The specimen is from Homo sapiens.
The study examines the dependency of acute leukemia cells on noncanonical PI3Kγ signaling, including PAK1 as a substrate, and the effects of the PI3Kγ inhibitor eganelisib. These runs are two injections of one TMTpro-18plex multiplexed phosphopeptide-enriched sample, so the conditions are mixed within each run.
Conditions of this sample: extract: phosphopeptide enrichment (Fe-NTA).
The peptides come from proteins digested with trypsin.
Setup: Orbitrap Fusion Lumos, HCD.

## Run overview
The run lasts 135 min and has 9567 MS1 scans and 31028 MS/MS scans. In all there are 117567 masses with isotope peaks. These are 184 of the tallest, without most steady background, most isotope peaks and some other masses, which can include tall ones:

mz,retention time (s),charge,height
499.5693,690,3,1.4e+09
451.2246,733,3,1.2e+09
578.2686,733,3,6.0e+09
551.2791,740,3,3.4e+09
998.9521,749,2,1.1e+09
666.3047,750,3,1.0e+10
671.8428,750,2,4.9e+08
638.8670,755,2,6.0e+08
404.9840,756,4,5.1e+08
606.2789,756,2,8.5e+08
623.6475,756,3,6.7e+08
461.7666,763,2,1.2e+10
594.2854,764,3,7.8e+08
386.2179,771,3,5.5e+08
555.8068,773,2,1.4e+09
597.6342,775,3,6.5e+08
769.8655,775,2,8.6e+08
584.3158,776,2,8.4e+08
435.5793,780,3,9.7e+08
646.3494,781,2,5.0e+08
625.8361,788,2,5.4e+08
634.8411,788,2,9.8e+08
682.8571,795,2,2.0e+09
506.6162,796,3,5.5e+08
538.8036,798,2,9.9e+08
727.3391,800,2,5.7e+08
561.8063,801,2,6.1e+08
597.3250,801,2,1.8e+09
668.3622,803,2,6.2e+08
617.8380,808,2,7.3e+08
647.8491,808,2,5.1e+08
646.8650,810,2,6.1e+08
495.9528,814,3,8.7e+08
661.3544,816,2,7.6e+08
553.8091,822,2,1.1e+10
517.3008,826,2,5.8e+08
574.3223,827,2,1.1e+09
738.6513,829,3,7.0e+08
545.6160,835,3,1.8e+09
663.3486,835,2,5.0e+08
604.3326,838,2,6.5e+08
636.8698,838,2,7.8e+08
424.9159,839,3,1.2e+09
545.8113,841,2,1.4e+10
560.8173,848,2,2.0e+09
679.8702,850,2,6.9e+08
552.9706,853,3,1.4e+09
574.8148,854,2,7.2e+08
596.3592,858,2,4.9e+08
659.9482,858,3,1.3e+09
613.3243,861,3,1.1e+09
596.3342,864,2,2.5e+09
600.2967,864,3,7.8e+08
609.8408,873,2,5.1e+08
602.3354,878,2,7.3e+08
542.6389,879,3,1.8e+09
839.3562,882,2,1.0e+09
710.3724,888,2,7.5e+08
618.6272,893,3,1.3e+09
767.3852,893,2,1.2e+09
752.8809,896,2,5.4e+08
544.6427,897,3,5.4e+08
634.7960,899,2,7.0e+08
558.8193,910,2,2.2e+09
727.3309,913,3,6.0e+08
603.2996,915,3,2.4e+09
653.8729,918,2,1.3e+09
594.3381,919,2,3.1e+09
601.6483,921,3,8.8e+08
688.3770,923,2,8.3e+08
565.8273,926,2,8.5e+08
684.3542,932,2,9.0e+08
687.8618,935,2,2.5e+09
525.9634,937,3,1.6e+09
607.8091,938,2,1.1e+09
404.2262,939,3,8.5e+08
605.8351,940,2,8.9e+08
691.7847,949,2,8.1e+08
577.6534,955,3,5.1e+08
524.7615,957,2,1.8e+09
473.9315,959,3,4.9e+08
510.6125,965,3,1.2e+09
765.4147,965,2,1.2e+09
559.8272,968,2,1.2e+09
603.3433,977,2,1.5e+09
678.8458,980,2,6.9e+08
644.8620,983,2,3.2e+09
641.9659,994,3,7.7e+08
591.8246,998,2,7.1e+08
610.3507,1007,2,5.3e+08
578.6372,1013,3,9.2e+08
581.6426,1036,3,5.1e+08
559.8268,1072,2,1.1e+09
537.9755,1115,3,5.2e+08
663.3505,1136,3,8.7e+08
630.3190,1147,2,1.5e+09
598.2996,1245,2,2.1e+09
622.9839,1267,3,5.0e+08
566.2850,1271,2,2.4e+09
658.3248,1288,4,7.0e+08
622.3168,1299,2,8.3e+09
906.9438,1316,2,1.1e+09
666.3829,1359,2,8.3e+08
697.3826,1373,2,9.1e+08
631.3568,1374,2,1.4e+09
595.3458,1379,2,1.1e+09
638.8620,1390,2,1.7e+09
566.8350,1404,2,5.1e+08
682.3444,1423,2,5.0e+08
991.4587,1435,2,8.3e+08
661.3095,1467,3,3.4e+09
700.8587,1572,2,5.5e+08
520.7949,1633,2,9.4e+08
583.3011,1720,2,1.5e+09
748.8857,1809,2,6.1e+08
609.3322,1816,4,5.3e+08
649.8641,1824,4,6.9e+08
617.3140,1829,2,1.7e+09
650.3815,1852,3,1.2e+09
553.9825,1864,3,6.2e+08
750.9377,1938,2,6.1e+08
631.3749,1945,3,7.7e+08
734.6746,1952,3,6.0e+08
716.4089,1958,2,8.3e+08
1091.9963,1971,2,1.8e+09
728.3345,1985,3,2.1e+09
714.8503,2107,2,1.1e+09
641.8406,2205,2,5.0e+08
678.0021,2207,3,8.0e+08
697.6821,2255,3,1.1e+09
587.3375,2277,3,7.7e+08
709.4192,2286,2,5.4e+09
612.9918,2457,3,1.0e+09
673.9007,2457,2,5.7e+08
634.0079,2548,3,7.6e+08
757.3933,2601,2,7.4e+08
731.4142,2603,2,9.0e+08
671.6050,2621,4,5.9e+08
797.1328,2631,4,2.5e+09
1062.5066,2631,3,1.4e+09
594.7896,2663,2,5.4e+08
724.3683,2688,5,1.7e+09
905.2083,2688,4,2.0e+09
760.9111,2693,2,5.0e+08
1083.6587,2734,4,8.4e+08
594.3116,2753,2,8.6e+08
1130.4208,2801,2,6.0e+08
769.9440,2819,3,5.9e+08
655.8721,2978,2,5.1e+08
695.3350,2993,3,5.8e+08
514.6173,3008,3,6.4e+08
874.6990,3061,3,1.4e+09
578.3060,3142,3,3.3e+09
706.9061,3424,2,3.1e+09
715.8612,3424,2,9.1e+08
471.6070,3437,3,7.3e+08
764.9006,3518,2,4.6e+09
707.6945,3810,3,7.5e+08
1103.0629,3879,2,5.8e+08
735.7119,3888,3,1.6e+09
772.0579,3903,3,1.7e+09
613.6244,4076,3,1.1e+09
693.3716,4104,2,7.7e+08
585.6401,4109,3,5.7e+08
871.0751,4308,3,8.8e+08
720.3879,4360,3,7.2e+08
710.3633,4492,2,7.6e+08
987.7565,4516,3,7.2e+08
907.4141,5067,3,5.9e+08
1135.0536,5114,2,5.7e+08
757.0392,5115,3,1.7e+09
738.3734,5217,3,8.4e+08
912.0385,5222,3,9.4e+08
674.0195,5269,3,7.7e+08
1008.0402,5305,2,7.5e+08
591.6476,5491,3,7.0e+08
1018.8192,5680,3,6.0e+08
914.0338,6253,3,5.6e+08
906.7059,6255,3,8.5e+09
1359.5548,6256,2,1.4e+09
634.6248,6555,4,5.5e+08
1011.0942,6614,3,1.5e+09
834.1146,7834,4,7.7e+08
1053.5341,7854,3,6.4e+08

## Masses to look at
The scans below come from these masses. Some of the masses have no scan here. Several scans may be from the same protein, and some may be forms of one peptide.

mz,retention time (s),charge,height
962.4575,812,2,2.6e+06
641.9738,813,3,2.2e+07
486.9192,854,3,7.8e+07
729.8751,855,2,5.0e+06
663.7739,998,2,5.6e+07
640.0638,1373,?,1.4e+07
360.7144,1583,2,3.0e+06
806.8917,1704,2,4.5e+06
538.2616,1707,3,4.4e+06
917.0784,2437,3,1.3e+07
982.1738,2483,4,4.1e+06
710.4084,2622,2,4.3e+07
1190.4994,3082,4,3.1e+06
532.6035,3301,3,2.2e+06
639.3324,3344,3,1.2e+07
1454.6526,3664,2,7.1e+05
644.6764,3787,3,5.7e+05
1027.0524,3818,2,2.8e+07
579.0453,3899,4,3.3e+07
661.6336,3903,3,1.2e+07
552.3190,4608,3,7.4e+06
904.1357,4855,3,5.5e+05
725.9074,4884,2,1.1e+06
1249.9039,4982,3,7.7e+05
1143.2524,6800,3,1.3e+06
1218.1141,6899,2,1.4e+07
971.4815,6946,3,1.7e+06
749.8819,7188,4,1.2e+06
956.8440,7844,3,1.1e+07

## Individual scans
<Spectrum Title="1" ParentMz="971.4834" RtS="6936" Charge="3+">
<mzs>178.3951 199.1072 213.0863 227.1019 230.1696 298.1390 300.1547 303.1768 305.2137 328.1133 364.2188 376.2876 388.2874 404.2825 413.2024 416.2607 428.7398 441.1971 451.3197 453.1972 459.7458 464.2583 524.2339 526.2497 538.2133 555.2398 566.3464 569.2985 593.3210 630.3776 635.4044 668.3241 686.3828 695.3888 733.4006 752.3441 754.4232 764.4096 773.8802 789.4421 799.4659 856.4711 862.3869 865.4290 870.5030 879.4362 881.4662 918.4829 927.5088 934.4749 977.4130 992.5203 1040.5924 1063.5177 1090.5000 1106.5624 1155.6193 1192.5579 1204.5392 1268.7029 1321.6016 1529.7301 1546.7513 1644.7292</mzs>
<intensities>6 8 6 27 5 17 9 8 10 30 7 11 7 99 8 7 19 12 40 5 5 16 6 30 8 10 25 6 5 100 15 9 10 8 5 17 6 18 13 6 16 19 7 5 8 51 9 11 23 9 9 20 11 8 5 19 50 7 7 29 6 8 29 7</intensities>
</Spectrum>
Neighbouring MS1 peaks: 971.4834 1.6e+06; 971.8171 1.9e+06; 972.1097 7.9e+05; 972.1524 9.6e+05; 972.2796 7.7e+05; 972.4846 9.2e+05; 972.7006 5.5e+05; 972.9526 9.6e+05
ID: [+304.2071]-VPEPEALDLPDDLNLDS[+79.9663]EDK[+304.2071] [secure, 99%]
Protein: Midasin (MDN1, Q9NU22)
Fragment ions: 451.3197 [y1 +K[+304.2071]]; 566.3464 [y2 +D]; 695.3888 [y3 +E]; 862.3869 [y4 +S[+79.9663]]; 977.4130 [y5 +D]; 1090.5000 [y6 +L]; 1204.5392 [y7 +N]; 1644.7292 [y11]; 404.2825 [b1 +[+304.2071]-V]; 630.3776 [b3 +PE]; 856.4711 [b5 +PE]; 927.5088 [b6 +A]; 1040.5924 [b7 +L]; 1155.6193 [b8 +D]; 1268.7029 [b9 +L]; 764.4096 [y4-H3PO4]; 879.4362 [y5-H3PO4]; 992.5203 [y6-H3PO4]; 1106.5624 [y7-H3PO4]; 1546.7513 [y11-H3PO4]; 773.8802 [y11-H3PO4²⁺]; 376.2876 [a1]; 199.1072 [internal PE-CO]; 213.0863 [internal PD]; 227.1019 [internal PE]; 298.1390 [internal PEA]; 300.1547 [internal ALD]; 328.1133 [internal PDD]; 441.1971 [internal DLPD]; 453.1972 [internal PEPE]; 524.2339 [internal PEPEA]; 526.2497 [internal PEALD]; 555.2398 [internal PDDLN]; 668.3241 [internal PDDLNL]; 305.2137 [whole tag]

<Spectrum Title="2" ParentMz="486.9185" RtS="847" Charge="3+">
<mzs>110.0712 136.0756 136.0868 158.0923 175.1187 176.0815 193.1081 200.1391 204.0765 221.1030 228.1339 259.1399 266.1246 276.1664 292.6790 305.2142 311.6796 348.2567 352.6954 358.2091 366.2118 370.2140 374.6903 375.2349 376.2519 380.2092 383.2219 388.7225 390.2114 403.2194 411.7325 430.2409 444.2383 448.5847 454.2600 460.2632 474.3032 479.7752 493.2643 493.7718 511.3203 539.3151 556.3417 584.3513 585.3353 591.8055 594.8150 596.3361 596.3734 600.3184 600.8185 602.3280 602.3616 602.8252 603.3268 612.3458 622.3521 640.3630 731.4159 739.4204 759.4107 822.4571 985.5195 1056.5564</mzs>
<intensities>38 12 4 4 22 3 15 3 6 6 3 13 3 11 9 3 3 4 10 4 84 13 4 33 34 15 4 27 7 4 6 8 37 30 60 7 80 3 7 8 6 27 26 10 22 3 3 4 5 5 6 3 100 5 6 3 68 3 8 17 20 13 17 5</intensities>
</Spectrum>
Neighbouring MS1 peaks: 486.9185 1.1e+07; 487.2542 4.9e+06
ID: [+304.2071]-AYT[+79.9663]HQVVTR [secure, 99%]
Protein: Cyclin-dependent kinase 7 (CDK7, P50613)
Fragment ions: 175.1187 [y1 +R]; 276.1664 [y2 +T]; 375.2349 [y3 +V]; 474.3032 [y4 +V]; 602.3616 [y5 +Q]; 739.4204 [y6 +H]; 370.2140 [y6²⁺]; 376.2519 [b1 +[+304.2071]-A]; 539.3151 [b2 +Y]; 158.0923 [y1-NH3]; 259.1399 [y2-NH3]; 358.2091 [y3-NH3]; 584.3513 [y5-H2O]; 585.3353 [y5-NH3]; 292.6790 [y5-H2O²⁺]; 822.4571 [y7-H3PO4]; 411.7325 [y7-H3PO4²⁺]; 985.5195 [y8-H3PO4]; 493.2643 [y8-H3PO4²⁺]; 622.3521 [b3-H3PO4]; 759.4107 [b4-H3PO4]; 380.2092 [b4-H3PO4²⁺]; 444.2383 [b5-H3PO4²⁺]; 493.7718 [b6-H3PO4²⁺]; 348.2567 [a1]; 511.3203 [a2]; 454.2600 [p-H3PO4³⁺]; 200.1391 [internal QV-CO]; 228.1339 [internal QV]; 266.1246 [internal HQ]; 110.0712 [imm H]; 136.0756 [imm Y]; 305.2142 [whole tag]

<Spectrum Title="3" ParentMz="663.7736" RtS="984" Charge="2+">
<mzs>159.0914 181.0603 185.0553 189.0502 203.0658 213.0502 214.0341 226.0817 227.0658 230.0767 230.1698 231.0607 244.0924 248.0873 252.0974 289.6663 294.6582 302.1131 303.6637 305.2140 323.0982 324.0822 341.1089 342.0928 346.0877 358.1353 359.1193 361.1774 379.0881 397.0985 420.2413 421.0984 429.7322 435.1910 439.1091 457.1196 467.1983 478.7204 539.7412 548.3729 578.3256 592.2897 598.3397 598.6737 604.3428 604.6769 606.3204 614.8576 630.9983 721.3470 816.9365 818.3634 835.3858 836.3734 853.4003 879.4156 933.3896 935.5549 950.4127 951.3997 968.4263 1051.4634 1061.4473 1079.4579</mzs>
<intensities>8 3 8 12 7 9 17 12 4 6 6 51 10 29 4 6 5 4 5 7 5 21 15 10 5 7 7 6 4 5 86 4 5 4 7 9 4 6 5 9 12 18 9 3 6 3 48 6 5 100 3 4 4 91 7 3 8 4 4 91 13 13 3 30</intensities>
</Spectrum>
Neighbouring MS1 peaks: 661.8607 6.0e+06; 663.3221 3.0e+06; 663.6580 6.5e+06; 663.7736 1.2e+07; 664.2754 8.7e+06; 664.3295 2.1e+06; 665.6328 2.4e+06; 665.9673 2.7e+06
ID: [+304.2071]-DWDDDQND [secure, 99%]
Protein: T-complex protein 1 subunit theta (CCT8, P50990)
Fragment ions: 248.0873 [y2 +ND]; 420.2413 [b1 +[+304.2071]-D]; 606.3204 [b2 +W]; 721.3470 [b3 +D]; 836.3734 [b4 +D]; 951.3997 [b5 +D]; 1079.4579 [b6 +Q]; 230.0767 [y2-H2O]; 231.0607 [y2-NH3]; 358.1353 [y3-H2O]; 359.1193 [y3-NH3]; 818.3634 [b4-H2O]; 933.3896 [b5-H2O]; 1061.4473 [b6-H2O]; 578.3256 [a2]; 1051.4634 [a6]; 244.0924 [internal DQ]; 302.1131 [internal WD]; 346.0877 [internal DDD]; 159.0914 [imm W]; 305.2140 [whole tag]

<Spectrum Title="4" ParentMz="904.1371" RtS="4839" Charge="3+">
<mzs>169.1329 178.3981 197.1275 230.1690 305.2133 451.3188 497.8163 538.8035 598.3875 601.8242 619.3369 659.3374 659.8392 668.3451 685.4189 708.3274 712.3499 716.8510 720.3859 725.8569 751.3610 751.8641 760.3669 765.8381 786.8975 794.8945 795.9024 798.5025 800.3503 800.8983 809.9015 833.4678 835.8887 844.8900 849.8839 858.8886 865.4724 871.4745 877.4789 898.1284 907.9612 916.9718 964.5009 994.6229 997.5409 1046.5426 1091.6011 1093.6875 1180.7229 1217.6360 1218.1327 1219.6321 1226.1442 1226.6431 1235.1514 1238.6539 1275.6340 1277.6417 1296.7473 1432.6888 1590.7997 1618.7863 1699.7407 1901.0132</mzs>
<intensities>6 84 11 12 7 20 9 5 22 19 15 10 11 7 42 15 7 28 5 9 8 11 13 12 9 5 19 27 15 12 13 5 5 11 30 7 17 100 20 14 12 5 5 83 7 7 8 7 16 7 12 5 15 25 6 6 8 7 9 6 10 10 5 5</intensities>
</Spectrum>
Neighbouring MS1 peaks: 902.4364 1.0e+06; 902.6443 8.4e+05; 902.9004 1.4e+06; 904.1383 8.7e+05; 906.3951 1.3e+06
ID: [+304.2071]-AQDTISRGS[+79.9663]DDSVPVISFK[+304.2071] [probable, 90%] or [+304.2071]-AQDTIS[+79.9663]RGSDDSVPVISFK[+304.2071] [outside chance, 5%]
Protein: Ribosomal protein S6 kinase delta-1 (RPS6KC1, Q96S38)
Fragment ions (first sequence): 451.3188 [y1 +K[+304.2071]]; 598.3875 [y2 +F]; 685.4189 [y3 +S]; 798.5025 [y4 +I]; 994.6229 [y6 +PV]; 497.8163 [y6²⁺]; 1093.6875 [y7 +V]; 1180.7229 [y8 +S]; 1046.5426 [y16²⁺]; 619.3369 [b3 +[+304.2071]-AQD]; 720.3859 [b4 +T]; 833.4678 [b5 +I]; 538.8035 [b7²⁺ +SR]; 708.3274 [b10²⁺ +GS[+79.9663]D]; 765.8381 [b11²⁺ +D]; 858.8886 [b13²⁺ +SV]; 997.5409 [y16-H3PO4²⁺]; 601.8242 [b9-H3PO4²⁺]; 659.3374 [b10-H3PO4²⁺]; 1432.6888 [b11-H3PO4]; 716.8510 [b11-H3PO4²⁺]; 760.3669 [b12-H3PO4²⁺]; 800.3503 [b12-H2O²⁺]; 1618.7863 [b13-H3PO4]; 1699.7407 [b13-NH3]; 809.9015 [b13-H3PO4²⁺]; 849.8839 [b13-H2O²⁺]; 907.9612 [b15-H3PO4²⁺]; 964.5009 [b16-H3PO4²⁺]; 871.4745 [p-H3PO4³⁺]; 898.1284 [p-H2O³⁺]; 169.1329 [internal VP-CO]; 197.1275 [internal VP]; 305.2133 [whole tag]; 659.8392 [b10-H3PO4²⁺ 13C]

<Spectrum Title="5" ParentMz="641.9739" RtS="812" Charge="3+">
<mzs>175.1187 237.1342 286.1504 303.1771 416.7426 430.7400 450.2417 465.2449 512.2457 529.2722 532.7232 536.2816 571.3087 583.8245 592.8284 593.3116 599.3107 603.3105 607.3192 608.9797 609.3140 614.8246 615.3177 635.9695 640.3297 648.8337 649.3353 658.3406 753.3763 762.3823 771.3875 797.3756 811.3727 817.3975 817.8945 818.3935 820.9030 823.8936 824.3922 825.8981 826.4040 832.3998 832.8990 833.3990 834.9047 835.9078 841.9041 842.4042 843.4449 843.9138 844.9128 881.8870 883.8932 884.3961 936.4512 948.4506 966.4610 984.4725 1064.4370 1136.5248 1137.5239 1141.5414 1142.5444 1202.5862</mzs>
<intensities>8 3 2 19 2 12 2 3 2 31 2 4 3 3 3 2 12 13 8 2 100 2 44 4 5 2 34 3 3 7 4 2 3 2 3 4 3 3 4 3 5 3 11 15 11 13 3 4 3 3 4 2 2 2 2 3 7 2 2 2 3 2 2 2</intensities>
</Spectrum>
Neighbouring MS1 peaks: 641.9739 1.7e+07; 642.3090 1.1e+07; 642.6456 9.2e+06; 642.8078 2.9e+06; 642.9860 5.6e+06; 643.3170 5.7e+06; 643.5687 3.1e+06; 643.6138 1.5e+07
ID: [+304.2071]-C[+57.0215]AAPRPPSSS[+79.9663]PEQR [secure, 98%]
Protein: Serine/threonine-protein phosphatase 6 regulatory subunit 3 (PPP6R3, Q5H9R7)
Fragment ions: 175.1187 [y1 +R]; 303.1771 [y2 +Q]; 529.2722 [y4 +PE]; 1064.4370 [y9]; 532.7232 [y9²⁺]; 465.2449 [b1 +[+304.2071]-C[+57.0215]]; 536.2816 [b2 +A]; 607.3192 [b3 +A]; 430.7400 [b5²⁺ +PR]; 571.3087 [b8²⁺ +PPS]; 614.8246 [b9²⁺ +S]; 811.3727 [b12²⁺ +S[+79.9663]PE]; 286.1504 [y2-NH3]; 512.2457 [y4-NH3]; 966.4610 [y9-H3PO4]; 843.4449 [b5-NH3]; 649.3353 [b10-H3PO4²⁺]; 762.3823 [b12-H3PO4²⁺]; 826.4040 [b13-H3PO4²⁺]; 609.3140 [p-H3PO4³⁺]; 635.9695 [p-H2O³⁺]

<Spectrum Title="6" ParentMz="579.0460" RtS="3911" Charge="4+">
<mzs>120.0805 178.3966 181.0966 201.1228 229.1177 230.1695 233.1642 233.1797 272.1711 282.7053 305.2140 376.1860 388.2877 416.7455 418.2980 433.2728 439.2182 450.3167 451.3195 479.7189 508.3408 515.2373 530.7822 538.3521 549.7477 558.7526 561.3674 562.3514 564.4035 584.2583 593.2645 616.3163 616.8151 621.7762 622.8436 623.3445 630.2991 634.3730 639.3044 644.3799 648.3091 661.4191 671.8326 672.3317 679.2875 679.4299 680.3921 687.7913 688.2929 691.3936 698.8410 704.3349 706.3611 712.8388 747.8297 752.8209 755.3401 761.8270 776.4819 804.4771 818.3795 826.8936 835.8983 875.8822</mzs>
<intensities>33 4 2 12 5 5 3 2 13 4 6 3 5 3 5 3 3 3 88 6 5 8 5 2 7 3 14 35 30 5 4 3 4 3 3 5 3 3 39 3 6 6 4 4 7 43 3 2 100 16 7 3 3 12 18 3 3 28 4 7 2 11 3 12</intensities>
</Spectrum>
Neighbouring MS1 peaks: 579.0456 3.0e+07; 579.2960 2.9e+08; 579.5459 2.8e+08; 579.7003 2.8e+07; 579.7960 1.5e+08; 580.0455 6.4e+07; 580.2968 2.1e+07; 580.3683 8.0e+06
ID: none found

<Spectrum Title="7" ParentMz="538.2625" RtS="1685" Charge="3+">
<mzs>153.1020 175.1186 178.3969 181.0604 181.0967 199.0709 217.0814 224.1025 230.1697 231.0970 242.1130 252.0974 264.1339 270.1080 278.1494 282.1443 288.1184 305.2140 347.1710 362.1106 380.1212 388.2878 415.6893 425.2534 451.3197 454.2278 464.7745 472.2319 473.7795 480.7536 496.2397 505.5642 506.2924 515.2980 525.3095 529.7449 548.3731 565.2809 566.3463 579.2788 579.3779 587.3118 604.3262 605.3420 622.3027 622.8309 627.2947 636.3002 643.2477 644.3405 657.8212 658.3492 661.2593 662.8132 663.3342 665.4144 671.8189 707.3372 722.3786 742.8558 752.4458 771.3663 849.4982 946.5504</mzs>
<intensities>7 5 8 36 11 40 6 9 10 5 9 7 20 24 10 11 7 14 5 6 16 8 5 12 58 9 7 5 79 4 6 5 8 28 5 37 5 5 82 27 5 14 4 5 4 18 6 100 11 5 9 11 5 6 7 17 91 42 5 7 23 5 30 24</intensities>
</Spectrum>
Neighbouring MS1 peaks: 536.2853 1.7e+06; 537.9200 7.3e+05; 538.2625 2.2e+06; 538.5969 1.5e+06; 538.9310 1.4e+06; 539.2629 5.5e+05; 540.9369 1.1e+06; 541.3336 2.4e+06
ID: [+42.0106]-SSAPTT[+79.9663]PPSVDK[+304.2071] [secure, 98%]
Protein: Serine/threonine-protein phosphatase 2A 56 kDa regulatory subunit epsilon isoform (PPP2R5E, Q16537)
Fragment ions: 451.3197 [y1 +K[+304.2071]]; 566.3463 [y2 +D]; 665.4144 [y3 +V]; 752.4458 [y4 +S]; 849.4982 [y5 +P]; 425.2534 [y5²⁺]; 946.5504 [y6 +P]; 473.7795 [y6²⁺]; 663.3342 [y9²⁺ +PTT[+79.9663]]; 217.0814 [b2 +[+42.0106]-SS]; 288.1184 [b3 +A]; 464.7745 [y6-H2O²⁺]; 515.2980 [y7-H3PO4²⁺]; 199.0709 [b2-H2O]; 270.1080 [b3-H2O]; 264.1339 [internal PPS-H2O]; 282.1443 [internal PPS]; 362.1106 [internal PTT[+79.9663]-H2O]; 380.1212 [internal PTT[+79.9663]]; 496.2397 [internal PPSVD]; 661.2593 [internal PTT[+79.9663]PPS]; 305.2140 [whole tag]

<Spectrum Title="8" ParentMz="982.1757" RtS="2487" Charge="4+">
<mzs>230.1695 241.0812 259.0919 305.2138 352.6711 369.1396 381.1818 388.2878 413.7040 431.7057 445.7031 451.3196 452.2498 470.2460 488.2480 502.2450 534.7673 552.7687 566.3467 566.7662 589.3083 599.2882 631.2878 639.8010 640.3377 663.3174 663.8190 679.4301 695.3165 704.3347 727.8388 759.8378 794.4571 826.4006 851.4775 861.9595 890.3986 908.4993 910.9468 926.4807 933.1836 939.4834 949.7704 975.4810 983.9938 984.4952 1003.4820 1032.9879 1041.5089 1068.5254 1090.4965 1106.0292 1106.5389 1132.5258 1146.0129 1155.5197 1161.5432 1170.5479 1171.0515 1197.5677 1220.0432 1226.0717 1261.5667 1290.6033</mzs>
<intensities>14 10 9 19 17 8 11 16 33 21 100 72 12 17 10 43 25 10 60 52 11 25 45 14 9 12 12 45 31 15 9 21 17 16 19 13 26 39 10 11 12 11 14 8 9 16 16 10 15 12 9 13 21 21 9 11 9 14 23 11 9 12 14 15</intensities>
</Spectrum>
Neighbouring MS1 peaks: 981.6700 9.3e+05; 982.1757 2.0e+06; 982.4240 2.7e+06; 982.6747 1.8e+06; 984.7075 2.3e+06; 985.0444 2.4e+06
ID: [+304.2071]-M[+15.9949]HDGELEEQEEDDEK[+304.2071]S[+79.9663]DS[+79.9663]EGGDLDK[+304.2071] picked at isotope +1 [secure, 99%]
Protein: Midasin (MDN1, Q9NU22)
Fragment ions: 451.3196 [y1 +K[+304.2071]]; 566.3467 [y2 +D]; 679.4301 [y3 +L]; 794.4571 [y4 +D]; 851.4775 [y5 +G]; 908.4993 [y6 +G]; 452.2498 [b1 +[+304.2071]-M[+15.9949]]; 589.3083 [b2 +H]; 704.3347 [b3 +D]; 352.6711 [b3²⁺]; 381.1818 [b4²⁺ +G]; 890.3986 [b5 +E]; 445.7031 [b5²⁺]; 1003.4820 [b6 +L]; 502.2450 [b6²⁺]; 1132.5258 [b7 +E]; 566.7662 [b7²⁺]; 1261.5667 [b8 +E]; 631.2878 [b8²⁺]; 695.3165 [b9²⁺ +Q]; 759.8378 [b10²⁺ +E]; 910.9468 [y11-H3PO4²⁺]; 1032.9879 [y13-H3PO4²⁺]; 1090.4965 [y14-H3PO4²⁺]; 640.3377 [b3-CH4SO]; 826.4006 [b5-CH4SO]; 939.4834 [b6-CH4SO]; 1068.5254 [b7-CH4SO]; 1197.5677 [b8-CH4SO]; 975.4810 [a6]; 241.0812 [internal EE-H2O]; 259.0919 [internal EE]; 305.2138 [whole tag]

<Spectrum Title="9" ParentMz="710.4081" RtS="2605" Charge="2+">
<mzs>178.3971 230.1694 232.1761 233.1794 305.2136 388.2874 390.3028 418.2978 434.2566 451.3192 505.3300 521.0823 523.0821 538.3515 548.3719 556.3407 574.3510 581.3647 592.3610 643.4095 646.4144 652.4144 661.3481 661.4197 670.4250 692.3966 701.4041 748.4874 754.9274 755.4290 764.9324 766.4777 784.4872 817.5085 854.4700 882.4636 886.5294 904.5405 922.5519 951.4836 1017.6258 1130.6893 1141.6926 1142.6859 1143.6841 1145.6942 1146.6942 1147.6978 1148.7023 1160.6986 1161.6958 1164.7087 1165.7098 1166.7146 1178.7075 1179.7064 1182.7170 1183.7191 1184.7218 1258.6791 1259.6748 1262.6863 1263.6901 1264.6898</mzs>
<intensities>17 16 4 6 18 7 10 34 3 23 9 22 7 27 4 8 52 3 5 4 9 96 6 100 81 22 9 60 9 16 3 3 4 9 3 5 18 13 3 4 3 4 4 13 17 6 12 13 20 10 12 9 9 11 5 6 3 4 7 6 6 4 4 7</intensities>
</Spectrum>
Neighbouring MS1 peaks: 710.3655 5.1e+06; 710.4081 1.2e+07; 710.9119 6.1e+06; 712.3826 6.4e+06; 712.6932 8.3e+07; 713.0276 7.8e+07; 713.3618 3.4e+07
ID: [+304.2071]-LSS[+79.9663]PISK[+304.2071] [probable, 95%] or [+304.2071]-LSS[+79.9663]PLSK[+304.2071] [outside chance, 5%]
Protein: Midasin (MDN1, Q9NU22) (or a close relative)
Fragment ions (first sequence): 451.3192 [y1 +K[+304.2071]]; 538.3515 [y2 +S]; 748.4874 [y4 +PI]; 418.2978 [b1 +[+304.2071]-L]; 505.3300 [b2 +S]; 882.4636 [b5 +S[+79.9663]PI]; 817.5085 [y5-H3PO4]; 904.5405 [y6-H3PO4]; 574.3510 [b3-H3PO4]; 784.4872 [b5-H3PO4]; 951.4836 [b6-H2O]; 390.3028 [a1]; 854.4700 [a5]; 661.4197 [p-H3PO4²⁺]; 701.4041 [p-H2O²⁺]; 305.2136 [whole tag]

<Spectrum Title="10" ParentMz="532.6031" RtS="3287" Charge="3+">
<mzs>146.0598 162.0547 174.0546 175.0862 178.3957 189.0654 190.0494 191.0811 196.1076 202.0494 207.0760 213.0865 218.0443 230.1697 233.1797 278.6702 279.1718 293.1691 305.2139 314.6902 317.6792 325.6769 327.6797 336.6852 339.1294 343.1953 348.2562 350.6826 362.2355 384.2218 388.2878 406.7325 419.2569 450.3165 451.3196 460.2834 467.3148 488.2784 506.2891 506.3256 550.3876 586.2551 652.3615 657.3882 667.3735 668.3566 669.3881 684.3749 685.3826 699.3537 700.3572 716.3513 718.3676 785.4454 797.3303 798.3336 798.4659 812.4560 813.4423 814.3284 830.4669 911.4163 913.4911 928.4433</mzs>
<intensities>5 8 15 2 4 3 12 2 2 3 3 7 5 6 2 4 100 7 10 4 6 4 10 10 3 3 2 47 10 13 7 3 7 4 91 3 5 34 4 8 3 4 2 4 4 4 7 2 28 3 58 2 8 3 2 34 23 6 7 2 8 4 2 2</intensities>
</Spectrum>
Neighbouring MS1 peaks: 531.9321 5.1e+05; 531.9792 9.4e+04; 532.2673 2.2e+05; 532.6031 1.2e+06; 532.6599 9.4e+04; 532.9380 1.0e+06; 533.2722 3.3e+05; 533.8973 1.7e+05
ID: unassigned

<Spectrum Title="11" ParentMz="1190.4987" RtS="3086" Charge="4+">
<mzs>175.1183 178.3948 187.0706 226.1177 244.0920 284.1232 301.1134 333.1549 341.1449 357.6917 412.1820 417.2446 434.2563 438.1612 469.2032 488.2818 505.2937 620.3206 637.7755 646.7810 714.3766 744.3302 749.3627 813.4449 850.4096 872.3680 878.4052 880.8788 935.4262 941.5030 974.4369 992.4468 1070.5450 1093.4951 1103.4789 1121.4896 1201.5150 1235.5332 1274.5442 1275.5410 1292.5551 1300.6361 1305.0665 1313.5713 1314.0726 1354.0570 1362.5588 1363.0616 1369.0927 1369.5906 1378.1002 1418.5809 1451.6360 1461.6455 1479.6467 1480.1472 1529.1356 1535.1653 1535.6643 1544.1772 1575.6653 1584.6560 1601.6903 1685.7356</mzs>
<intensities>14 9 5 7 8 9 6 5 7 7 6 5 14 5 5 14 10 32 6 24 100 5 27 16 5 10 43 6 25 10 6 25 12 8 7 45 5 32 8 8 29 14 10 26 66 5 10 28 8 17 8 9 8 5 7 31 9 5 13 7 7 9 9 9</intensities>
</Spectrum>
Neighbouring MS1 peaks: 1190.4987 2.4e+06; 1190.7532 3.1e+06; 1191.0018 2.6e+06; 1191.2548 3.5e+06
ID: [+304.2071]-EADEEGGENGPADQGFQPQEEEEREDS[+79.9663]DTEEQVPEALER [secure, 98%]
Protein: Midasin (MDN1, Q9NU22)
Fragment ions: 175.1183 [y1 +R]; 417.2446 [y3 +LE]; 488.2818 [y4 +A]; 714.3766 [y6 +PE]; 357.6917 [y6²⁺]; 813.4449 [y7 +V]; 941.5030 [y8 +Q]; 1070.5450 [y9 +E]; 1300.6361 [y11 +TE]; 1362.5588 [y22²⁺]; 434.2563 [b1 +[+304.2071]-E]; 505.2937 [b2 +A]; 620.3206 [b3 +D]; 749.3627 [b4 +E]; 878.4052 [b5 +E]; 935.4262 [b6 +G]; 992.4468 [b7 +G]; 1121.4896 [b8 +E]; 1235.5332 [b9 +N]; 1292.5551 [b10 +G]; 1575.6653 [b13 +PAD]; 1313.5713 [y22-H3PO4²⁺]; 1354.0570 [y22-NH3²⁺]; 1479.6467 [y25-H3PO4²⁺]; 974.4369 [b7-H2O]; 1103.4789 [b8-H2O]; 1274.5442 [b10-H2O]; 850.4096 [a5]; 1093.4951 [a8]; 187.0706 [internal AD]; 226.1177 [internal QP]; 244.0920 [internal EN]; 284.1232 [internal PAD]; 301.1134 [internal GEN]; 333.1549 [internal QGF]; 341.1449 [internal GPAD]; 412.1820 [internal PADQ]; 469.2032 [internal PADQG]; 1275.5410 [b10-H2O 13C]; 1314.0726 [y22-H3PO4²⁺ 13C]; 1363.0616 [y22²⁺ 13C]

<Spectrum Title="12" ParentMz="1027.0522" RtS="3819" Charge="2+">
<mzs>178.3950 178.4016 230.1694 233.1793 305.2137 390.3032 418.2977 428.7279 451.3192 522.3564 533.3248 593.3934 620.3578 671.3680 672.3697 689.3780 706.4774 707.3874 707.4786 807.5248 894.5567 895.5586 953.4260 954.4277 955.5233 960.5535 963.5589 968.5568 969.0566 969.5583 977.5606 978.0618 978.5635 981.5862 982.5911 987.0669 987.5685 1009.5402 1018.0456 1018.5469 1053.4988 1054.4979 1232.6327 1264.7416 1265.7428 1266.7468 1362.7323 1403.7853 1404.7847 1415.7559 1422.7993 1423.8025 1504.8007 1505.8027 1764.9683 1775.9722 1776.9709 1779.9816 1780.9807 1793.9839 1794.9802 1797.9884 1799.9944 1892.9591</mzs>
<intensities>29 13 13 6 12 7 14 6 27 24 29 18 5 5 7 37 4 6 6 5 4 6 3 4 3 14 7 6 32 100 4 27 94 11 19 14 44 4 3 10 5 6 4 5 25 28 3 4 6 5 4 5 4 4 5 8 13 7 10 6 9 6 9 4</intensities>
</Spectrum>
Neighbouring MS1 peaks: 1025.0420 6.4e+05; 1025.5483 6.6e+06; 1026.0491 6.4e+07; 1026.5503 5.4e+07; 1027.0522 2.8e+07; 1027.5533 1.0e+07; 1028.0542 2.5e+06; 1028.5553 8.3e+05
ID: [+304.2071]-DIRAQYES[+79.9663]IAAK[+304.2071] [favoured, 75%]
Protein: Peripherin (PRPH, P41219), if the peptide is right
Fragment ions: 451.3192 [y1 +K[+304.2071]]; 522.3564 [y2 +A]; 593.3934 [y3 +A]; 706.4774 [y4 +I]; 533.3248 [b2 +[+304.2071]-DI]; 1422.7993 [y10-H3PO4]; 1362.7323 [b9-H3PO4]; 1504.8007 [b11-H3PO4]; 978.0618 [p-H3PO4²⁺]; 1018.0456 [p-H2O²⁺]; 1018.5469 [p-NH3²⁺]; 305.2137 [whole tag]; 1423.8025 [y10-H3PO4 13C]; 1505.8027 [b11-H3PO4 13C]

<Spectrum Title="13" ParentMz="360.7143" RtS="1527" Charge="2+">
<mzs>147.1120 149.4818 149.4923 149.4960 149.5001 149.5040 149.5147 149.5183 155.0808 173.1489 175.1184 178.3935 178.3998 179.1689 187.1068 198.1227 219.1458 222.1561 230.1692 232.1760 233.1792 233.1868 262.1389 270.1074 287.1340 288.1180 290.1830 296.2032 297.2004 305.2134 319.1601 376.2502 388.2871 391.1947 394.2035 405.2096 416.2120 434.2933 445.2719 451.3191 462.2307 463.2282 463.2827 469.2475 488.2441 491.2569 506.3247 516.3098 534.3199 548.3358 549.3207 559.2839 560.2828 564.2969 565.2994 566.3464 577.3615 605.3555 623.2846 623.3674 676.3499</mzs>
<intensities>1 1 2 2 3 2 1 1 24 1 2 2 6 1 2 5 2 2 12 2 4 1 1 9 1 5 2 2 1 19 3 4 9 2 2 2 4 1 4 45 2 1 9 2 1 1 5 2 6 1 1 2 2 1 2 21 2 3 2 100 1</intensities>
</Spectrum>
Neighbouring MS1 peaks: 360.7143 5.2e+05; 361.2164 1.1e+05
ID: no confident match

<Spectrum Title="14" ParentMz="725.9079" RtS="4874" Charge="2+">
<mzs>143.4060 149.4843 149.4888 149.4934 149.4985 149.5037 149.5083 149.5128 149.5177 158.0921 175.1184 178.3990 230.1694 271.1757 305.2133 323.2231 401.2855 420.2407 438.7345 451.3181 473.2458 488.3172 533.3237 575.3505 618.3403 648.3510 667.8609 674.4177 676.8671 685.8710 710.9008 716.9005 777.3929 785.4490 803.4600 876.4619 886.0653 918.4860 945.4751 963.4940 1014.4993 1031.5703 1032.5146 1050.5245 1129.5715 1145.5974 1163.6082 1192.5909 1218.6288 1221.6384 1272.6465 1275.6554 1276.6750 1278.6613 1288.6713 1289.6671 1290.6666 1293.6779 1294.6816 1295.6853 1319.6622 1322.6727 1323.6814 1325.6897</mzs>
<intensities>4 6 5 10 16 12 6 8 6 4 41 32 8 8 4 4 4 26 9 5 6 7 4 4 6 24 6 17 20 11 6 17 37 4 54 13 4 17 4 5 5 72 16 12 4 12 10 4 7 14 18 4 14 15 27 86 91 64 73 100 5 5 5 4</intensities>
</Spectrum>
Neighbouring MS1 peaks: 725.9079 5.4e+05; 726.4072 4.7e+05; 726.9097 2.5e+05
ID: [+304.2071]-DIDEVSSLLR [secure, 99%]
Protein: T-complex protein 1 subunit theta (CCT8, P50990)
Fragment ions: 175.1184 [y1 +R]; 401.2855 [y3 +LL]; 488.3172 [y4 +S]; 575.3505 [y5 +S]; 674.4177 [y6 +V]; 803.4600 [y7 +E]; 918.4860 [y8 +D]; 1031.5703 [y9 +I]; 420.2407 [b1 +[+304.2071]-D]; 533.3237 [b2 +I]; 648.3510 [b3 +D]; 777.3929 [b4 +E]; 876.4619 [b5 +V]; 963.4940 [b6 +S]; 1050.5245 [b7 +S]; 1163.6082 [b8 +L]; 158.0921 [y1-NH3]; 271.1757 [y2-NH3]; 785.4490 [y7-H2O]; 945.4751 [b6-H2O]; 1032.5146 [b7-H2O]; 1145.5974 [b8-H2O]; 716.9005 [p-H2O²⁺]; 305.2133 [whole tag]

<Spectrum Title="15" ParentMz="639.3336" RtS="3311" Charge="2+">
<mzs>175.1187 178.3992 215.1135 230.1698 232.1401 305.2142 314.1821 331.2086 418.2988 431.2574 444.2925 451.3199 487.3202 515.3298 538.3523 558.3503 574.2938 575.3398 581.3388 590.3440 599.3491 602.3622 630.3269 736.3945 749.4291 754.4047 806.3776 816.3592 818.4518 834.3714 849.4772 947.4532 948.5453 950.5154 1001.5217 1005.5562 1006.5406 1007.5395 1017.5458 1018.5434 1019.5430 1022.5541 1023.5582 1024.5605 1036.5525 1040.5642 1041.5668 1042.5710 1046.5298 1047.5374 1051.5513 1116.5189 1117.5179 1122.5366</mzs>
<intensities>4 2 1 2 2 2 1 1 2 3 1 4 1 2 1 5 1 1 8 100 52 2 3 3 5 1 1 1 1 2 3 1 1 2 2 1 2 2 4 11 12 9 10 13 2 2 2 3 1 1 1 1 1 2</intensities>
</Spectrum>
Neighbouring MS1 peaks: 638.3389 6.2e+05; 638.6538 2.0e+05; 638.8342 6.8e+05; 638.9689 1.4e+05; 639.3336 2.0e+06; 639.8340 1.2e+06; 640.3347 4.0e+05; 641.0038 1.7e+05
ID: [+304.2071]-GS[+79.9663]FSALVGR [secure, 99%]
Protein: Cullin-4A (CUL4A, Q13619)
Fragment ions: 175.1187 [y1 +R]; 232.1401 [y2 +G]; 331.2086 [y3 +V]; 444.2925 [y4 +L]; 515.3298 [y5 +A]; 602.3622 [y6 +S]; 749.4291 [y7 +F]; 834.3714 [b5]; 947.4532 [b6 +L]; 1046.5298 [b7 +V]; 215.1135 [y2-NH3]; 314.1821 [y3-NH3]; 818.4518 [y8-H3PO4]; 431.2574 [b2-H3PO4]; 736.3945 [b5-H3PO4]; 816.3592 [b5-H2O]; 849.4772 [b6-H3PO4]; 948.5453 [b7-H3PO4]; 806.3776 [a5]; 590.3440 [p-H3PO4²⁺]; 630.3269 [p-H2O²⁺]; 305.2142 [whole tag]; 1047.5374 [b7 13C]

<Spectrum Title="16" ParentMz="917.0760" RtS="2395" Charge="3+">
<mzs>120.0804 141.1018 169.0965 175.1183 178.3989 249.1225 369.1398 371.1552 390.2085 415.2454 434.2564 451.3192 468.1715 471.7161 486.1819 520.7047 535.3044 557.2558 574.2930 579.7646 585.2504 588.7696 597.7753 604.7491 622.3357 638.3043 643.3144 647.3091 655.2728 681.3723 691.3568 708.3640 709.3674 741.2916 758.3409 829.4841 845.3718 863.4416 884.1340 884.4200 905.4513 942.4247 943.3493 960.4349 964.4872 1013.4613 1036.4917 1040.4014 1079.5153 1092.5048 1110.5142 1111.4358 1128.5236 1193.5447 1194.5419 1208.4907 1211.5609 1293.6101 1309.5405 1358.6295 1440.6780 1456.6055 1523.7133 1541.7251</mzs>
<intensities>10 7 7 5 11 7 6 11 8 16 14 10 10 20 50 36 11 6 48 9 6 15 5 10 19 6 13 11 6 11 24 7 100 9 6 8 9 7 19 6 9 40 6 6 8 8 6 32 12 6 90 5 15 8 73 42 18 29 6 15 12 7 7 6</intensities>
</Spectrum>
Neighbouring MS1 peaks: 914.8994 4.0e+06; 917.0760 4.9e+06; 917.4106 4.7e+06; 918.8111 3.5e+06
ID: [+304.2071]-ETSSPGTDDVFTPAPSDS[+79.9663]PSSQR [secure, 99%]
Protein: Sodium/hydrogen exchanger 1 (SLC9A1, P19634)
Fragment ions: 175.1183 [y1 +R]; 390.2085 [y3 +SQ]; 574.2930 [y5 +PS]; 741.2916 [y6 +S[+79.9663]]; 943.3493 [y8 +SD]; 1040.4014 [y9 +P]; 520.7047 [y9²⁺]; 1111.4358 [y10 +A]; 1208.4907 [y11 +P]; 604.7491 [y11²⁺]; 1309.5405 [y12 +T]; 655.2728 [y12²⁺]; 1456.6055 [y13 +F]; 434.2564 [b1 +[+304.2071]-E]; 535.3044 [b2 +T]; 622.3357 [b3 +S]; 709.3674 [b4 +S]; 863.4416 [b6 +PG]; 964.4872 [b7 +T]; 1079.5153 [b8 +D]; 1194.5419 [b9 +D]; 1293.6101 [b10 +V]; 1440.6780 [b11 +F]; 1541.7251 [b12 +T]; 643.3144 [y6-H3PO4]; 758.3409 [y7-H3PO4]; 845.3718 [y8-H3PO4]; 942.4247 [y9-H3PO4]; 471.7161 [y9-H3PO4²⁺]; 1013.4613 [y10-H3PO4]; 1110.5142 [y11-H3PO4]; 1211.5609 [y12-H3PO4]; 1358.6295 [y13-H3PO4]; 691.3568 [b4-H2O]; 1523.7133 [b12-H2O]; 681.3723 [a4]; 884.4200 [p-H3PO4³⁺]; 141.1018 [internal PA-CO]; 169.0965 [internal PA]; 249.1225 [internal FT]; 371.1552 [internal PGTD]; 486.1819 [internal PGTDD]; 585.2504 [internal PGTDDV]; 120.0804 [imm F]

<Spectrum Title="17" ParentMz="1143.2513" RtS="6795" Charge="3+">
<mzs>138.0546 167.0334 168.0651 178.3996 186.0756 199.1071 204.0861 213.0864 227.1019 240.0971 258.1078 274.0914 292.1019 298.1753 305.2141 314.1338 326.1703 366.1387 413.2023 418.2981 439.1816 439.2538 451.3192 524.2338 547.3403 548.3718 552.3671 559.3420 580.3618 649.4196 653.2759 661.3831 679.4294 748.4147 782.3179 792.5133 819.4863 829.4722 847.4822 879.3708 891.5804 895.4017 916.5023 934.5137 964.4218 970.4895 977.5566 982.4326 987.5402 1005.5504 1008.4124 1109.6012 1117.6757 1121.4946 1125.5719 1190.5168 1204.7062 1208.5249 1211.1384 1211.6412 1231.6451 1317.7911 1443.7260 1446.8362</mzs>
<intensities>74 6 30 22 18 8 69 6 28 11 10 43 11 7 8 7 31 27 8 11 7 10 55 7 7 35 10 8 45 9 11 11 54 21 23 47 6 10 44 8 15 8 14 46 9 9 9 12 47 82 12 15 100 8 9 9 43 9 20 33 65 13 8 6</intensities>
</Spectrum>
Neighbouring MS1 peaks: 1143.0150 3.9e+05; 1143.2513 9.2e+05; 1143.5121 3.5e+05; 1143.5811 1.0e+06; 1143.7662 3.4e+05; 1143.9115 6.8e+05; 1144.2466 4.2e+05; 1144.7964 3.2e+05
ID: [+304.2071]-LENSVSAPEPDIS[+79.9663]EEELSPEVIVEK[+304.2071] [secure, 99%]
Protein: Zinc finger protein 184 (ZNF184, Q99676)
Fragment ions: 451.3192 [y1 +K[+304.2071]]; 580.3618 [y2 +E]; 679.4294 [y3 +V]; 792.5133 [y4 +I]; 891.5804 [y5 +V]; 1117.6757 [y7 +PE]; 559.3420 [y7²⁺]; 1204.7062 [y8 +S]; 1317.7911 [y9 +L]; 1446.8362 [y10 +E]; 418.2981 [b1 +[+304.2071]-L]; 547.3403 [b2 +E]; 661.3831 [b3 +N]; 748.4147 [b4 +S]; 847.4822 [b5 +V]; 934.5137 [b6 +S]; 1005.5504 [b7 +A]; 1231.6451 [b9 +PE]; 1443.7260 [b11 +PD]; 829.4722 [b5-H2O]; 916.5023 [b6-H2O]; 987.5402 [b7-H2O]; 819.4863 [a5]; 977.5566 [a7]; 199.1071 [internal PE-CO]; 213.0864 [internal PD]; 227.1019 [internal PE]; 298.1753 [internal LSP]; 314.1338 [internal SPE]; 326.1703 [internal PDI]; 413.2023 [internal SPEV]; 439.1816 [internal PEPD]; 439.2538 [internal PEVI]; 305.2141 [whole tag]

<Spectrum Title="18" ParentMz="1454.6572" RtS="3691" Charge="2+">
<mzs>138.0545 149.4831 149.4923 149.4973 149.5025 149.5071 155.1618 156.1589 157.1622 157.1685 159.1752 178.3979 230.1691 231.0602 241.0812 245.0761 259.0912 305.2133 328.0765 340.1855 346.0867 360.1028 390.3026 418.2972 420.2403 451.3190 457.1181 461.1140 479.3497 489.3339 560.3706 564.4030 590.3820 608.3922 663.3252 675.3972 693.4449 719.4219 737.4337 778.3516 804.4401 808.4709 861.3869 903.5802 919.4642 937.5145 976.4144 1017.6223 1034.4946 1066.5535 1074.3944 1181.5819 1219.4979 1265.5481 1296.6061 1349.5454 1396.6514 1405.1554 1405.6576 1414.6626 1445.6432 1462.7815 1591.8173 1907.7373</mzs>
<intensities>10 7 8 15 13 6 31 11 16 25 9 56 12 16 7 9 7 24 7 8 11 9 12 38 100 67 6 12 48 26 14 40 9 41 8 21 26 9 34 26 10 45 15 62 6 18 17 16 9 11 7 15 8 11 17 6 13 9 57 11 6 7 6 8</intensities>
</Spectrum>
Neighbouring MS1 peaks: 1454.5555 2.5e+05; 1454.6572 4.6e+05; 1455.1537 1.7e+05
ID: [+304.2071]-N[+0.9840]GGEDT[+79.9663]DNEEGEEENPLEIK[+304.2071] picked at isotope +1 [probable, 85%]
Protein: Midasin (MDN1, Q9NU22)
Fragment ions: 451.3190 [y1 +K[+304.2071]]; 564.4030 [y2 +I]; 693.4449 [y3 +E]; 903.5802 [y5 +PL]; 1017.6223 [y6 +N]; 420.2403 [b1 +[+304.2071]-N[+0.9840]]; 663.3252 [b4 +GGE]; 778.3516 [b5 +D]; 1074.3944 [b7 +T[+79.9663]D]; 861.3869 [b6-H3PO4]; 976.4144 [b7-H3PO4]; 1219.4979 [b9-H3PO4]; 1405.1554 [p-H3PO4²⁺]; 1445.6432 [p-NH3²⁺]; 340.1855 [internal PLE]; 305.2133 [whole tag]; 1405.6576 [p-H3PO4²⁺ 13C]

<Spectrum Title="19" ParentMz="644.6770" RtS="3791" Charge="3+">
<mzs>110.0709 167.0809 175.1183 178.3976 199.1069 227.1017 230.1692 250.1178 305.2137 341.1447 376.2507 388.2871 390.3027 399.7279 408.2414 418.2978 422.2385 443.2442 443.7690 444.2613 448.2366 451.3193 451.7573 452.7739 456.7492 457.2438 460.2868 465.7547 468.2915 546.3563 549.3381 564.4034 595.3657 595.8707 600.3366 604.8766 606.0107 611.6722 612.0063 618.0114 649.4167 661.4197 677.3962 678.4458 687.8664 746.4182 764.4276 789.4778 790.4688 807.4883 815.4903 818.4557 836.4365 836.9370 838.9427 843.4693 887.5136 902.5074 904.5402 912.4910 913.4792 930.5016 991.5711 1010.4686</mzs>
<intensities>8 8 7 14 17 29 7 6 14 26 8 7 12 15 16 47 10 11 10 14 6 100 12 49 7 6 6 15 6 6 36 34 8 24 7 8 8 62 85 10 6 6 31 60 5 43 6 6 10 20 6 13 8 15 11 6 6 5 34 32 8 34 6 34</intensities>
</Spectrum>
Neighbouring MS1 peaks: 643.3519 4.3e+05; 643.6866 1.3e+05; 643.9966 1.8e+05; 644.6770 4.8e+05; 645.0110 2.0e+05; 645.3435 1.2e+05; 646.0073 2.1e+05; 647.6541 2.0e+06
ID: [+304.2071]-IMQS[+79.9663]PSPENLK[+304.2071] [secure, 98%]
Protein: Midasin (MDN1, Q9NU22)
Fragment ions: 451.3193 [y1 +K[+304.2071]]; 564.4034 [y2 +L]; 678.4458 [y3 +N]; 807.4883 [y4 +E]; 904.5402 [y5 +P]; 452.7739 [y5²⁺]; 991.5711 [y6 +S]; 418.2978 [b1 +[+304.2071]-I]; 549.3381 [b2 +M]; 677.3962 [b3 +Q]; 661.4197 [y3-NH3]; 789.4778 [y4-H2O]; 790.4688 [y4-NH3]; 887.5136 [y5-NH3]; 443.7690 [y5-H2O²⁺]; 444.2613 [y5-NH3²⁺]; 746.4182 [b4-H3PO4]; 843.4693 [b5-H3PO4]; 930.5016 [b6-H3PO4]; 1010.4686 [b6-H2O]; 390.3027 [a1]; 199.1069 [internal PE-CO]; 227.1017 [internal PE]; 341.1447 [internal PEN]; 305.2137 [whole tag]

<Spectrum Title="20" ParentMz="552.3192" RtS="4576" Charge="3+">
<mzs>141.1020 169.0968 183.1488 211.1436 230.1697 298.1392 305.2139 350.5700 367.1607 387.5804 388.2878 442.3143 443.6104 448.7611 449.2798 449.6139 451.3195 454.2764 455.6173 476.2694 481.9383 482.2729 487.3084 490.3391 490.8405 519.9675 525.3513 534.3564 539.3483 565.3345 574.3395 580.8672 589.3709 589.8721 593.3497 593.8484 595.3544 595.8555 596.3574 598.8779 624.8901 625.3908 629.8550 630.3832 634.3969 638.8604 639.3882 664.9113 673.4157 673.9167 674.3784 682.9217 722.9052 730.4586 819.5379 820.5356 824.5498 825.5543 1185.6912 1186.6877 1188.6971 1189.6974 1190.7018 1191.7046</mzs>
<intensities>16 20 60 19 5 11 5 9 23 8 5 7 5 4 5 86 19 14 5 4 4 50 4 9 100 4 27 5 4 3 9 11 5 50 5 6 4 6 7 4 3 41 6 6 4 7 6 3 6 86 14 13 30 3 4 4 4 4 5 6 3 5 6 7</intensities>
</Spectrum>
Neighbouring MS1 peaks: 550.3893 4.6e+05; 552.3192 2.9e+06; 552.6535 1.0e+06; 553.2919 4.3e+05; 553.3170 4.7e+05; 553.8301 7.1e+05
ID: none found

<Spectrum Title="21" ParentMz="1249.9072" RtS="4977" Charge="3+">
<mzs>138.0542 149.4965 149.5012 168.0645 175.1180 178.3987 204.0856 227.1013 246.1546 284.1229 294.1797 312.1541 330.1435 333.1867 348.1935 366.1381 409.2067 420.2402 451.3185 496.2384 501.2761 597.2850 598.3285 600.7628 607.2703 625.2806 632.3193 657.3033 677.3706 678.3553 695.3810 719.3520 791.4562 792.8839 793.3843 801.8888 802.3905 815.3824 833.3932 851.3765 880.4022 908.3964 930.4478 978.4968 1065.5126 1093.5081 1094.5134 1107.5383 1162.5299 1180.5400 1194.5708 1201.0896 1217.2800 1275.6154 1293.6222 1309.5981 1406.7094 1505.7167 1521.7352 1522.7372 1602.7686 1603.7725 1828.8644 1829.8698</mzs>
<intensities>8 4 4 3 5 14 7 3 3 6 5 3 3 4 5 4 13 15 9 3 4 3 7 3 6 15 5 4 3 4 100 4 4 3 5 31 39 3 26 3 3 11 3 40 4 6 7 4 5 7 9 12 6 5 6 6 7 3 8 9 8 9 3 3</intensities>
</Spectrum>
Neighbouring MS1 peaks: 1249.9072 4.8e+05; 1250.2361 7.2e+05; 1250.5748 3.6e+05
ID: [+304.2071]-DPDSNPYSLLDTS[+79.9663]EPEPPVDSEPGEPPPASAR picked at isotope +1 [favoured, 75%] or [+304.2071]-DPDSNPYSLLDT[+79.9663]SEPEPPVDSEPGEPPPASAR picked at isotope +1 [outside chance, 25%]
Protein: RNA-binding protein FXR2 (FXR2, P51116)
Fragment ions (first sequence): 175.1180 [y1 +R]; 246.1546 [y2 +A]; 333.1867 [y3 +S]; 501.2761 [y5 +PA]; 598.3285 [y6 +P]; 695.3810 [y7 +P]; 348.1935 [y7²⁺]; 978.4968 [y10 +PGE]; 1107.5383 [y11 +E]; 1194.5708 [y12 +S]; 1309.5981 [y13 +D]; 1505.7167 [y15 +PV]; 1602.7686 [y16 +P]; 801.8888 [y16²⁺]; 1828.8644 [y18 +PE]; 420.2402 [b1 +[+304.2071]-D]; 632.3193 [b3 +PD]; 719.3520 [b4 +S]; 833.3932 [b5 +N]; 930.4478 [b6 +P]; 1093.5081 [b7 +Y]; 1180.5400 [b8 +S]; 1293.6222 [b9 +L]; 1406.7094 [b10 +L]; 1521.7352 [b11 +D]; 677.3706 [y7-H2O]; 678.3553 [y7-NH3]; 792.8839 [y16-H2O²⁺]; 815.3824 [b5-H2O]; 1162.5299 [b8-H2O]; 1275.6154 [b9-H2O]; 1065.5126 [a7]; 227.1013 [internal EP]; 284.1229 [internal EPG]; 294.1797 [internal PPV]; 312.1541 [internal PVD]; 409.2067 [internal PPVD]; 496.2384 [internal PPVDS]; 625.2806 [internal PPVDSE]; 793.3843 [y16-H2O²⁺ 13C]; 802.3905 [y16²⁺ 13C]; 1094.5134 [b7 13C]; 1522.7372 [b11 13C]; 1603.7725 [y16 13C]; 1829.8698 [y18 13C]

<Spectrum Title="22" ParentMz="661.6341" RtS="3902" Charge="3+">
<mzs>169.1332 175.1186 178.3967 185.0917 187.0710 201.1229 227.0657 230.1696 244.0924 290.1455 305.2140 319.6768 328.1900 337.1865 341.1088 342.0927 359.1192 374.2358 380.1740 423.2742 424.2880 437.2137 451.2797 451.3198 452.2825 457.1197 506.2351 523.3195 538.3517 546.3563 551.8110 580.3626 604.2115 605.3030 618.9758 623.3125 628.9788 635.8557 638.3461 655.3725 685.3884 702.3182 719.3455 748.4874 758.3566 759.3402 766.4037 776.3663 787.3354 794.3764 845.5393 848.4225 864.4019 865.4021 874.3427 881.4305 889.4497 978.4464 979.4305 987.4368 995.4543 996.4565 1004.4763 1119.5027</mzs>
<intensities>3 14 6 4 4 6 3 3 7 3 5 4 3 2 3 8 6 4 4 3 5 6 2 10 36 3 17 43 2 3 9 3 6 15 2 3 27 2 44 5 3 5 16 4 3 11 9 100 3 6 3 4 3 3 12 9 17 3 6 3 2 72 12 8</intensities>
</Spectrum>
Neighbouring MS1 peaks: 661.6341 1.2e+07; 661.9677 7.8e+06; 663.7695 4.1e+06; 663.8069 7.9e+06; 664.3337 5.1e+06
ID: [+304.2071]-FADQDDIGNVS[+79.9663]FDR [secure, 99%]
Protein: Serine/threonine-protein phosphatase 6 regulatory subunit 3 (PPP6R3, Q5H9R7)
Fragment ions: 175.1186 [y1 +R]; 290.1455 [y2 +D]; 437.2137 [y3 +F]; 604.2115 [y4 +S[+79.9663]]; 874.3427 [y7 +GNV]; 987.4368 [y8 +I]; 452.2825 [b1 +[+304.2071]-F]; 523.3195 [b2 +A]; 638.3461 [b3 +D]; 766.4037 [b4 +Q]; 881.4305 [b5 +D]; 996.4565 [b6 +D]; 506.2351 [y4-H3PO4]; 605.3030 [y5-H3PO4]; 719.3455 [y6-H3PO4]; 776.3663 [y7-H3PO4]; 889.4497 [y8-H3PO4]; 1004.4763 [y9-H3PO4]; 1119.5027 [y10-H3PO4]; 864.4019 [b5-NH3]; 978.4464 [b6-H2O]; 979.4305 [b6-NH3]; 424.2880 [a1]; 187.0710 [internal AD]; 244.0924 [internal DQ]; 359.1192 [internal DQD]; 305.2140 [whole tag]; 865.4021 [b5-NH3 13C]

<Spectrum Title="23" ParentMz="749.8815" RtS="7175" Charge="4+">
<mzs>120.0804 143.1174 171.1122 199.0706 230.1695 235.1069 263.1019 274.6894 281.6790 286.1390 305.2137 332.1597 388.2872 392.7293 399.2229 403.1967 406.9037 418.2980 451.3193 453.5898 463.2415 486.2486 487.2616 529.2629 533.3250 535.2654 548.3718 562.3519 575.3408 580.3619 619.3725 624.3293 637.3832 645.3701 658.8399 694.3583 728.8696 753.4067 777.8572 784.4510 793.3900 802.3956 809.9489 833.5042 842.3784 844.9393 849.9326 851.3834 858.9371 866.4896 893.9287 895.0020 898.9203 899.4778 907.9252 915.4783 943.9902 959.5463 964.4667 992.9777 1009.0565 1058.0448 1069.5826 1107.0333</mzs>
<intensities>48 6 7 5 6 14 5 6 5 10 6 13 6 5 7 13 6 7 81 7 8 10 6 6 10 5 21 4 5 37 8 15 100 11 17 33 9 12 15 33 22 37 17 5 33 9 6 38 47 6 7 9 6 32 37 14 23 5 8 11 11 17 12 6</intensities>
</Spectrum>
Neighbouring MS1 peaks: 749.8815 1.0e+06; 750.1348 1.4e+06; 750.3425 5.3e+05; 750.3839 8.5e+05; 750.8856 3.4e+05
ID: [+304.2071]-IDS[+79.9663]K[+304.2071]DS[+79.9663]ASELLGLDFGEK[+304.2071] [secure, 98%]
Protein: Ribosomal protein S6 kinase delta-1 (RPS6KC1, Q96S38)
Fragment ions: 451.3193 [y1 +K[+304.2071]]; 580.3619 [y2 +E]; 637.3832 [y3 +G]; 784.4510 [y4 +F]; 392.7293 [y4²⁺]; 899.4778 [y5 +D]; 1069.5826 [y7 +GL]; 418.2980 [b1 +[+304.2071]-I]; 533.3250 [b2 +D]; 624.3293 [b5²⁺ +S[+79.9663]K[+304.2071]D]; 851.3834 [b9²⁺]; 907.9252 [b10²⁺ +L]; 964.4667 [b11²⁺ +L]; 992.9777 [b12²⁺ +G]; 1107.0333 [b14²⁺ +LD]; 562.3519 [y2-H2O]; 281.6790 [y2-H2O²⁺]; 619.3725 [y3-H2O]; 575.3408 [b5-H3PO4²⁺]; 658.8399 [b6-H3PO4²⁺]; 694.3583 [b7-H3PO4²⁺]; 777.8572 [b8-H2O²⁺]; 802.3956 [b9-H3PO4²⁺]; 842.3784 [b9-H2O²⁺]; 858.9371 [b10-H3PO4²⁺]; 898.9203 [b10-H2O²⁺]; 915.4783 [b11-H3PO4²⁺]; 943.9902 [b12-H3PO4²⁺]; 1058.0448 [b14-H3PO4²⁺]; 143.1174 [internal LG-CO]; 171.1122 [internal LG]; 235.1069 [internal DF-CO]; 263.1019 [internal DF]; 286.1390 [internal GLD]; 399.2229 [internal LGLD]; 120.0804 [imm F]; 305.2137 [whole tag]

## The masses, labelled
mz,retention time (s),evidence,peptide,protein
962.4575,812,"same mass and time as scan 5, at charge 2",[+304.2071]-C[+57.0215]AAPRPPSSS[+79.9663]PEQR,PPP6R3
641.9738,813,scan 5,[+304.2071]-C[+57.0215]AAPRPPSSS[+79.9663]PEQR,PPP6R3
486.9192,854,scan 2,[+304.2071]-AYT[+79.9663]HQVVTR,CDK7
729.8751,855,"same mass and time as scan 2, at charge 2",[+304.2071]-AYT[+79.9663]HQVVTR,CDK7
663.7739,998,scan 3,[+304.2071]-DWDDDQND,CCT8
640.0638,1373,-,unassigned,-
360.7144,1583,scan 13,unassigned,-
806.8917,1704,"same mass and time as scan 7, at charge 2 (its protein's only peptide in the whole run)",[+42.0106]-SSAPTT[+79.9663]PPSVDK[+304.2071],PPP2R5E (rests on one peptide)
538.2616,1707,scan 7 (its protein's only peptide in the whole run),[+42.0106]-SSAPTT[+79.9663]PPSVDK[+304.2071],PPP2R5E (rests on one peptide)
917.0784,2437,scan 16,[+304.2071]-ETSSPGTDDVFTPAPSDS[+79.9663]PSSQR,SLC9A1
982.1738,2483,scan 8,[+304.2071]-M[+15.9949]HDGELEEQEEDDEK[+304.2071]S[+79.9663]DS[+79.9663]EGGDLDK[+304.2071] picked at isotope +1,MDN1
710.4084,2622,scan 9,[+304.2071]-LSS[+79.9663]PISK[+304.2071],MDN1 (or a close relative)
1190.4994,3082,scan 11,[+304.2071]-EADEEGGENGPADQGFQPQEEEEREDS[+79.9663]DTEEQVPEALER,MDN1
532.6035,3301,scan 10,unassigned,-
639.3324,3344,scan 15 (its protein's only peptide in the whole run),[+304.2071]-GS[+79.9663]FSALVGR,CUL4A (rests on one peptide)
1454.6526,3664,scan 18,[+304.2071]-N[+0.9840]GGEDT[+79.9663]DNEEGEEENPLEIK[+304.2071] picked at isotope +1,MDN1
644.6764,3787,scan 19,[+304.2071]-IMQS[+79.9663]PSPENLK[+304.2071],MDN1
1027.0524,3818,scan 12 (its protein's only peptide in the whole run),[+304.2071]-DIRAQYES[+79.9663]IAAK[+304.2071] (uncertain),"PRPH, if the peptide is right (rests on one peptide)"
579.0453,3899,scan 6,unassigned,-
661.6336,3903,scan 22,[+304.2071]-FADQDDIGNVS[+79.9663]FDR,PPP6R3
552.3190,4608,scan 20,unassigned,-
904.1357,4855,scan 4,[+304.2071]-AQDTISRGS[+79.9663]DDSVPVISFK[+304.2071] (site uncertain),RPS6KC1
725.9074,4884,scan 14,[+304.2071]-DIDEVSSLLR,CCT8
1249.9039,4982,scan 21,[+304.2071]-DPDSNPYSLLDTS[+79.9663]EPEPPVDSEPGEPPPASAR picked at isotope +1 (site uncertain),FXR2
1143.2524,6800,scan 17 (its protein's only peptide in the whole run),[+304.2071]-LENSVSAPEPDIS[+79.9663]EEELSPEVIVEK[+304.2071],ZNF184 (rests on one peptide)
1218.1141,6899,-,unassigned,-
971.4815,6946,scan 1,[+304.2071]-VPEPEALDLPDDLNLDS[+79.9663]EDK[+304.2071],MDN1
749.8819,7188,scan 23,[+304.2071]-IDS[+79.9663]K[+304.2071]DS[+79.9663]ASELLGLDFGEK[+304.2071],RPS6KC1
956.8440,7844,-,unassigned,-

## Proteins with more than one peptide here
- Scans 1, 8, 9, 11, 18 and 19: 6 peptides of Midasin (MDN1, Q9NU22). These scans cover residues 2489-2499, 3766-3772, 4737-4761, 4873-4912 and 4989-5027 of its 5596 residues. 1 of the peptides could also come from a close relative.
- Scans 3 and 14: 2 peptides of T-complex protein 1 subunit theta (CCT8, P50990). These scans cover residues 156-165 and 541-548 of its 548 residues.
- Scans 4 and 23: 2 peptides of Ribosomal protein S6 kinase delta-1 (RPS6KC1, Q96S38). These scans cover residues 603-620 and 656-674 of its 1066 residues.
- Scans 5 and 22: 2 peptides of Serine/threonine-protein phosphatase 6 regulatory subunit 3 (PPP6R3, Q5H9R7). These scans cover residues 569-582 and 844-857 of its 873 residues.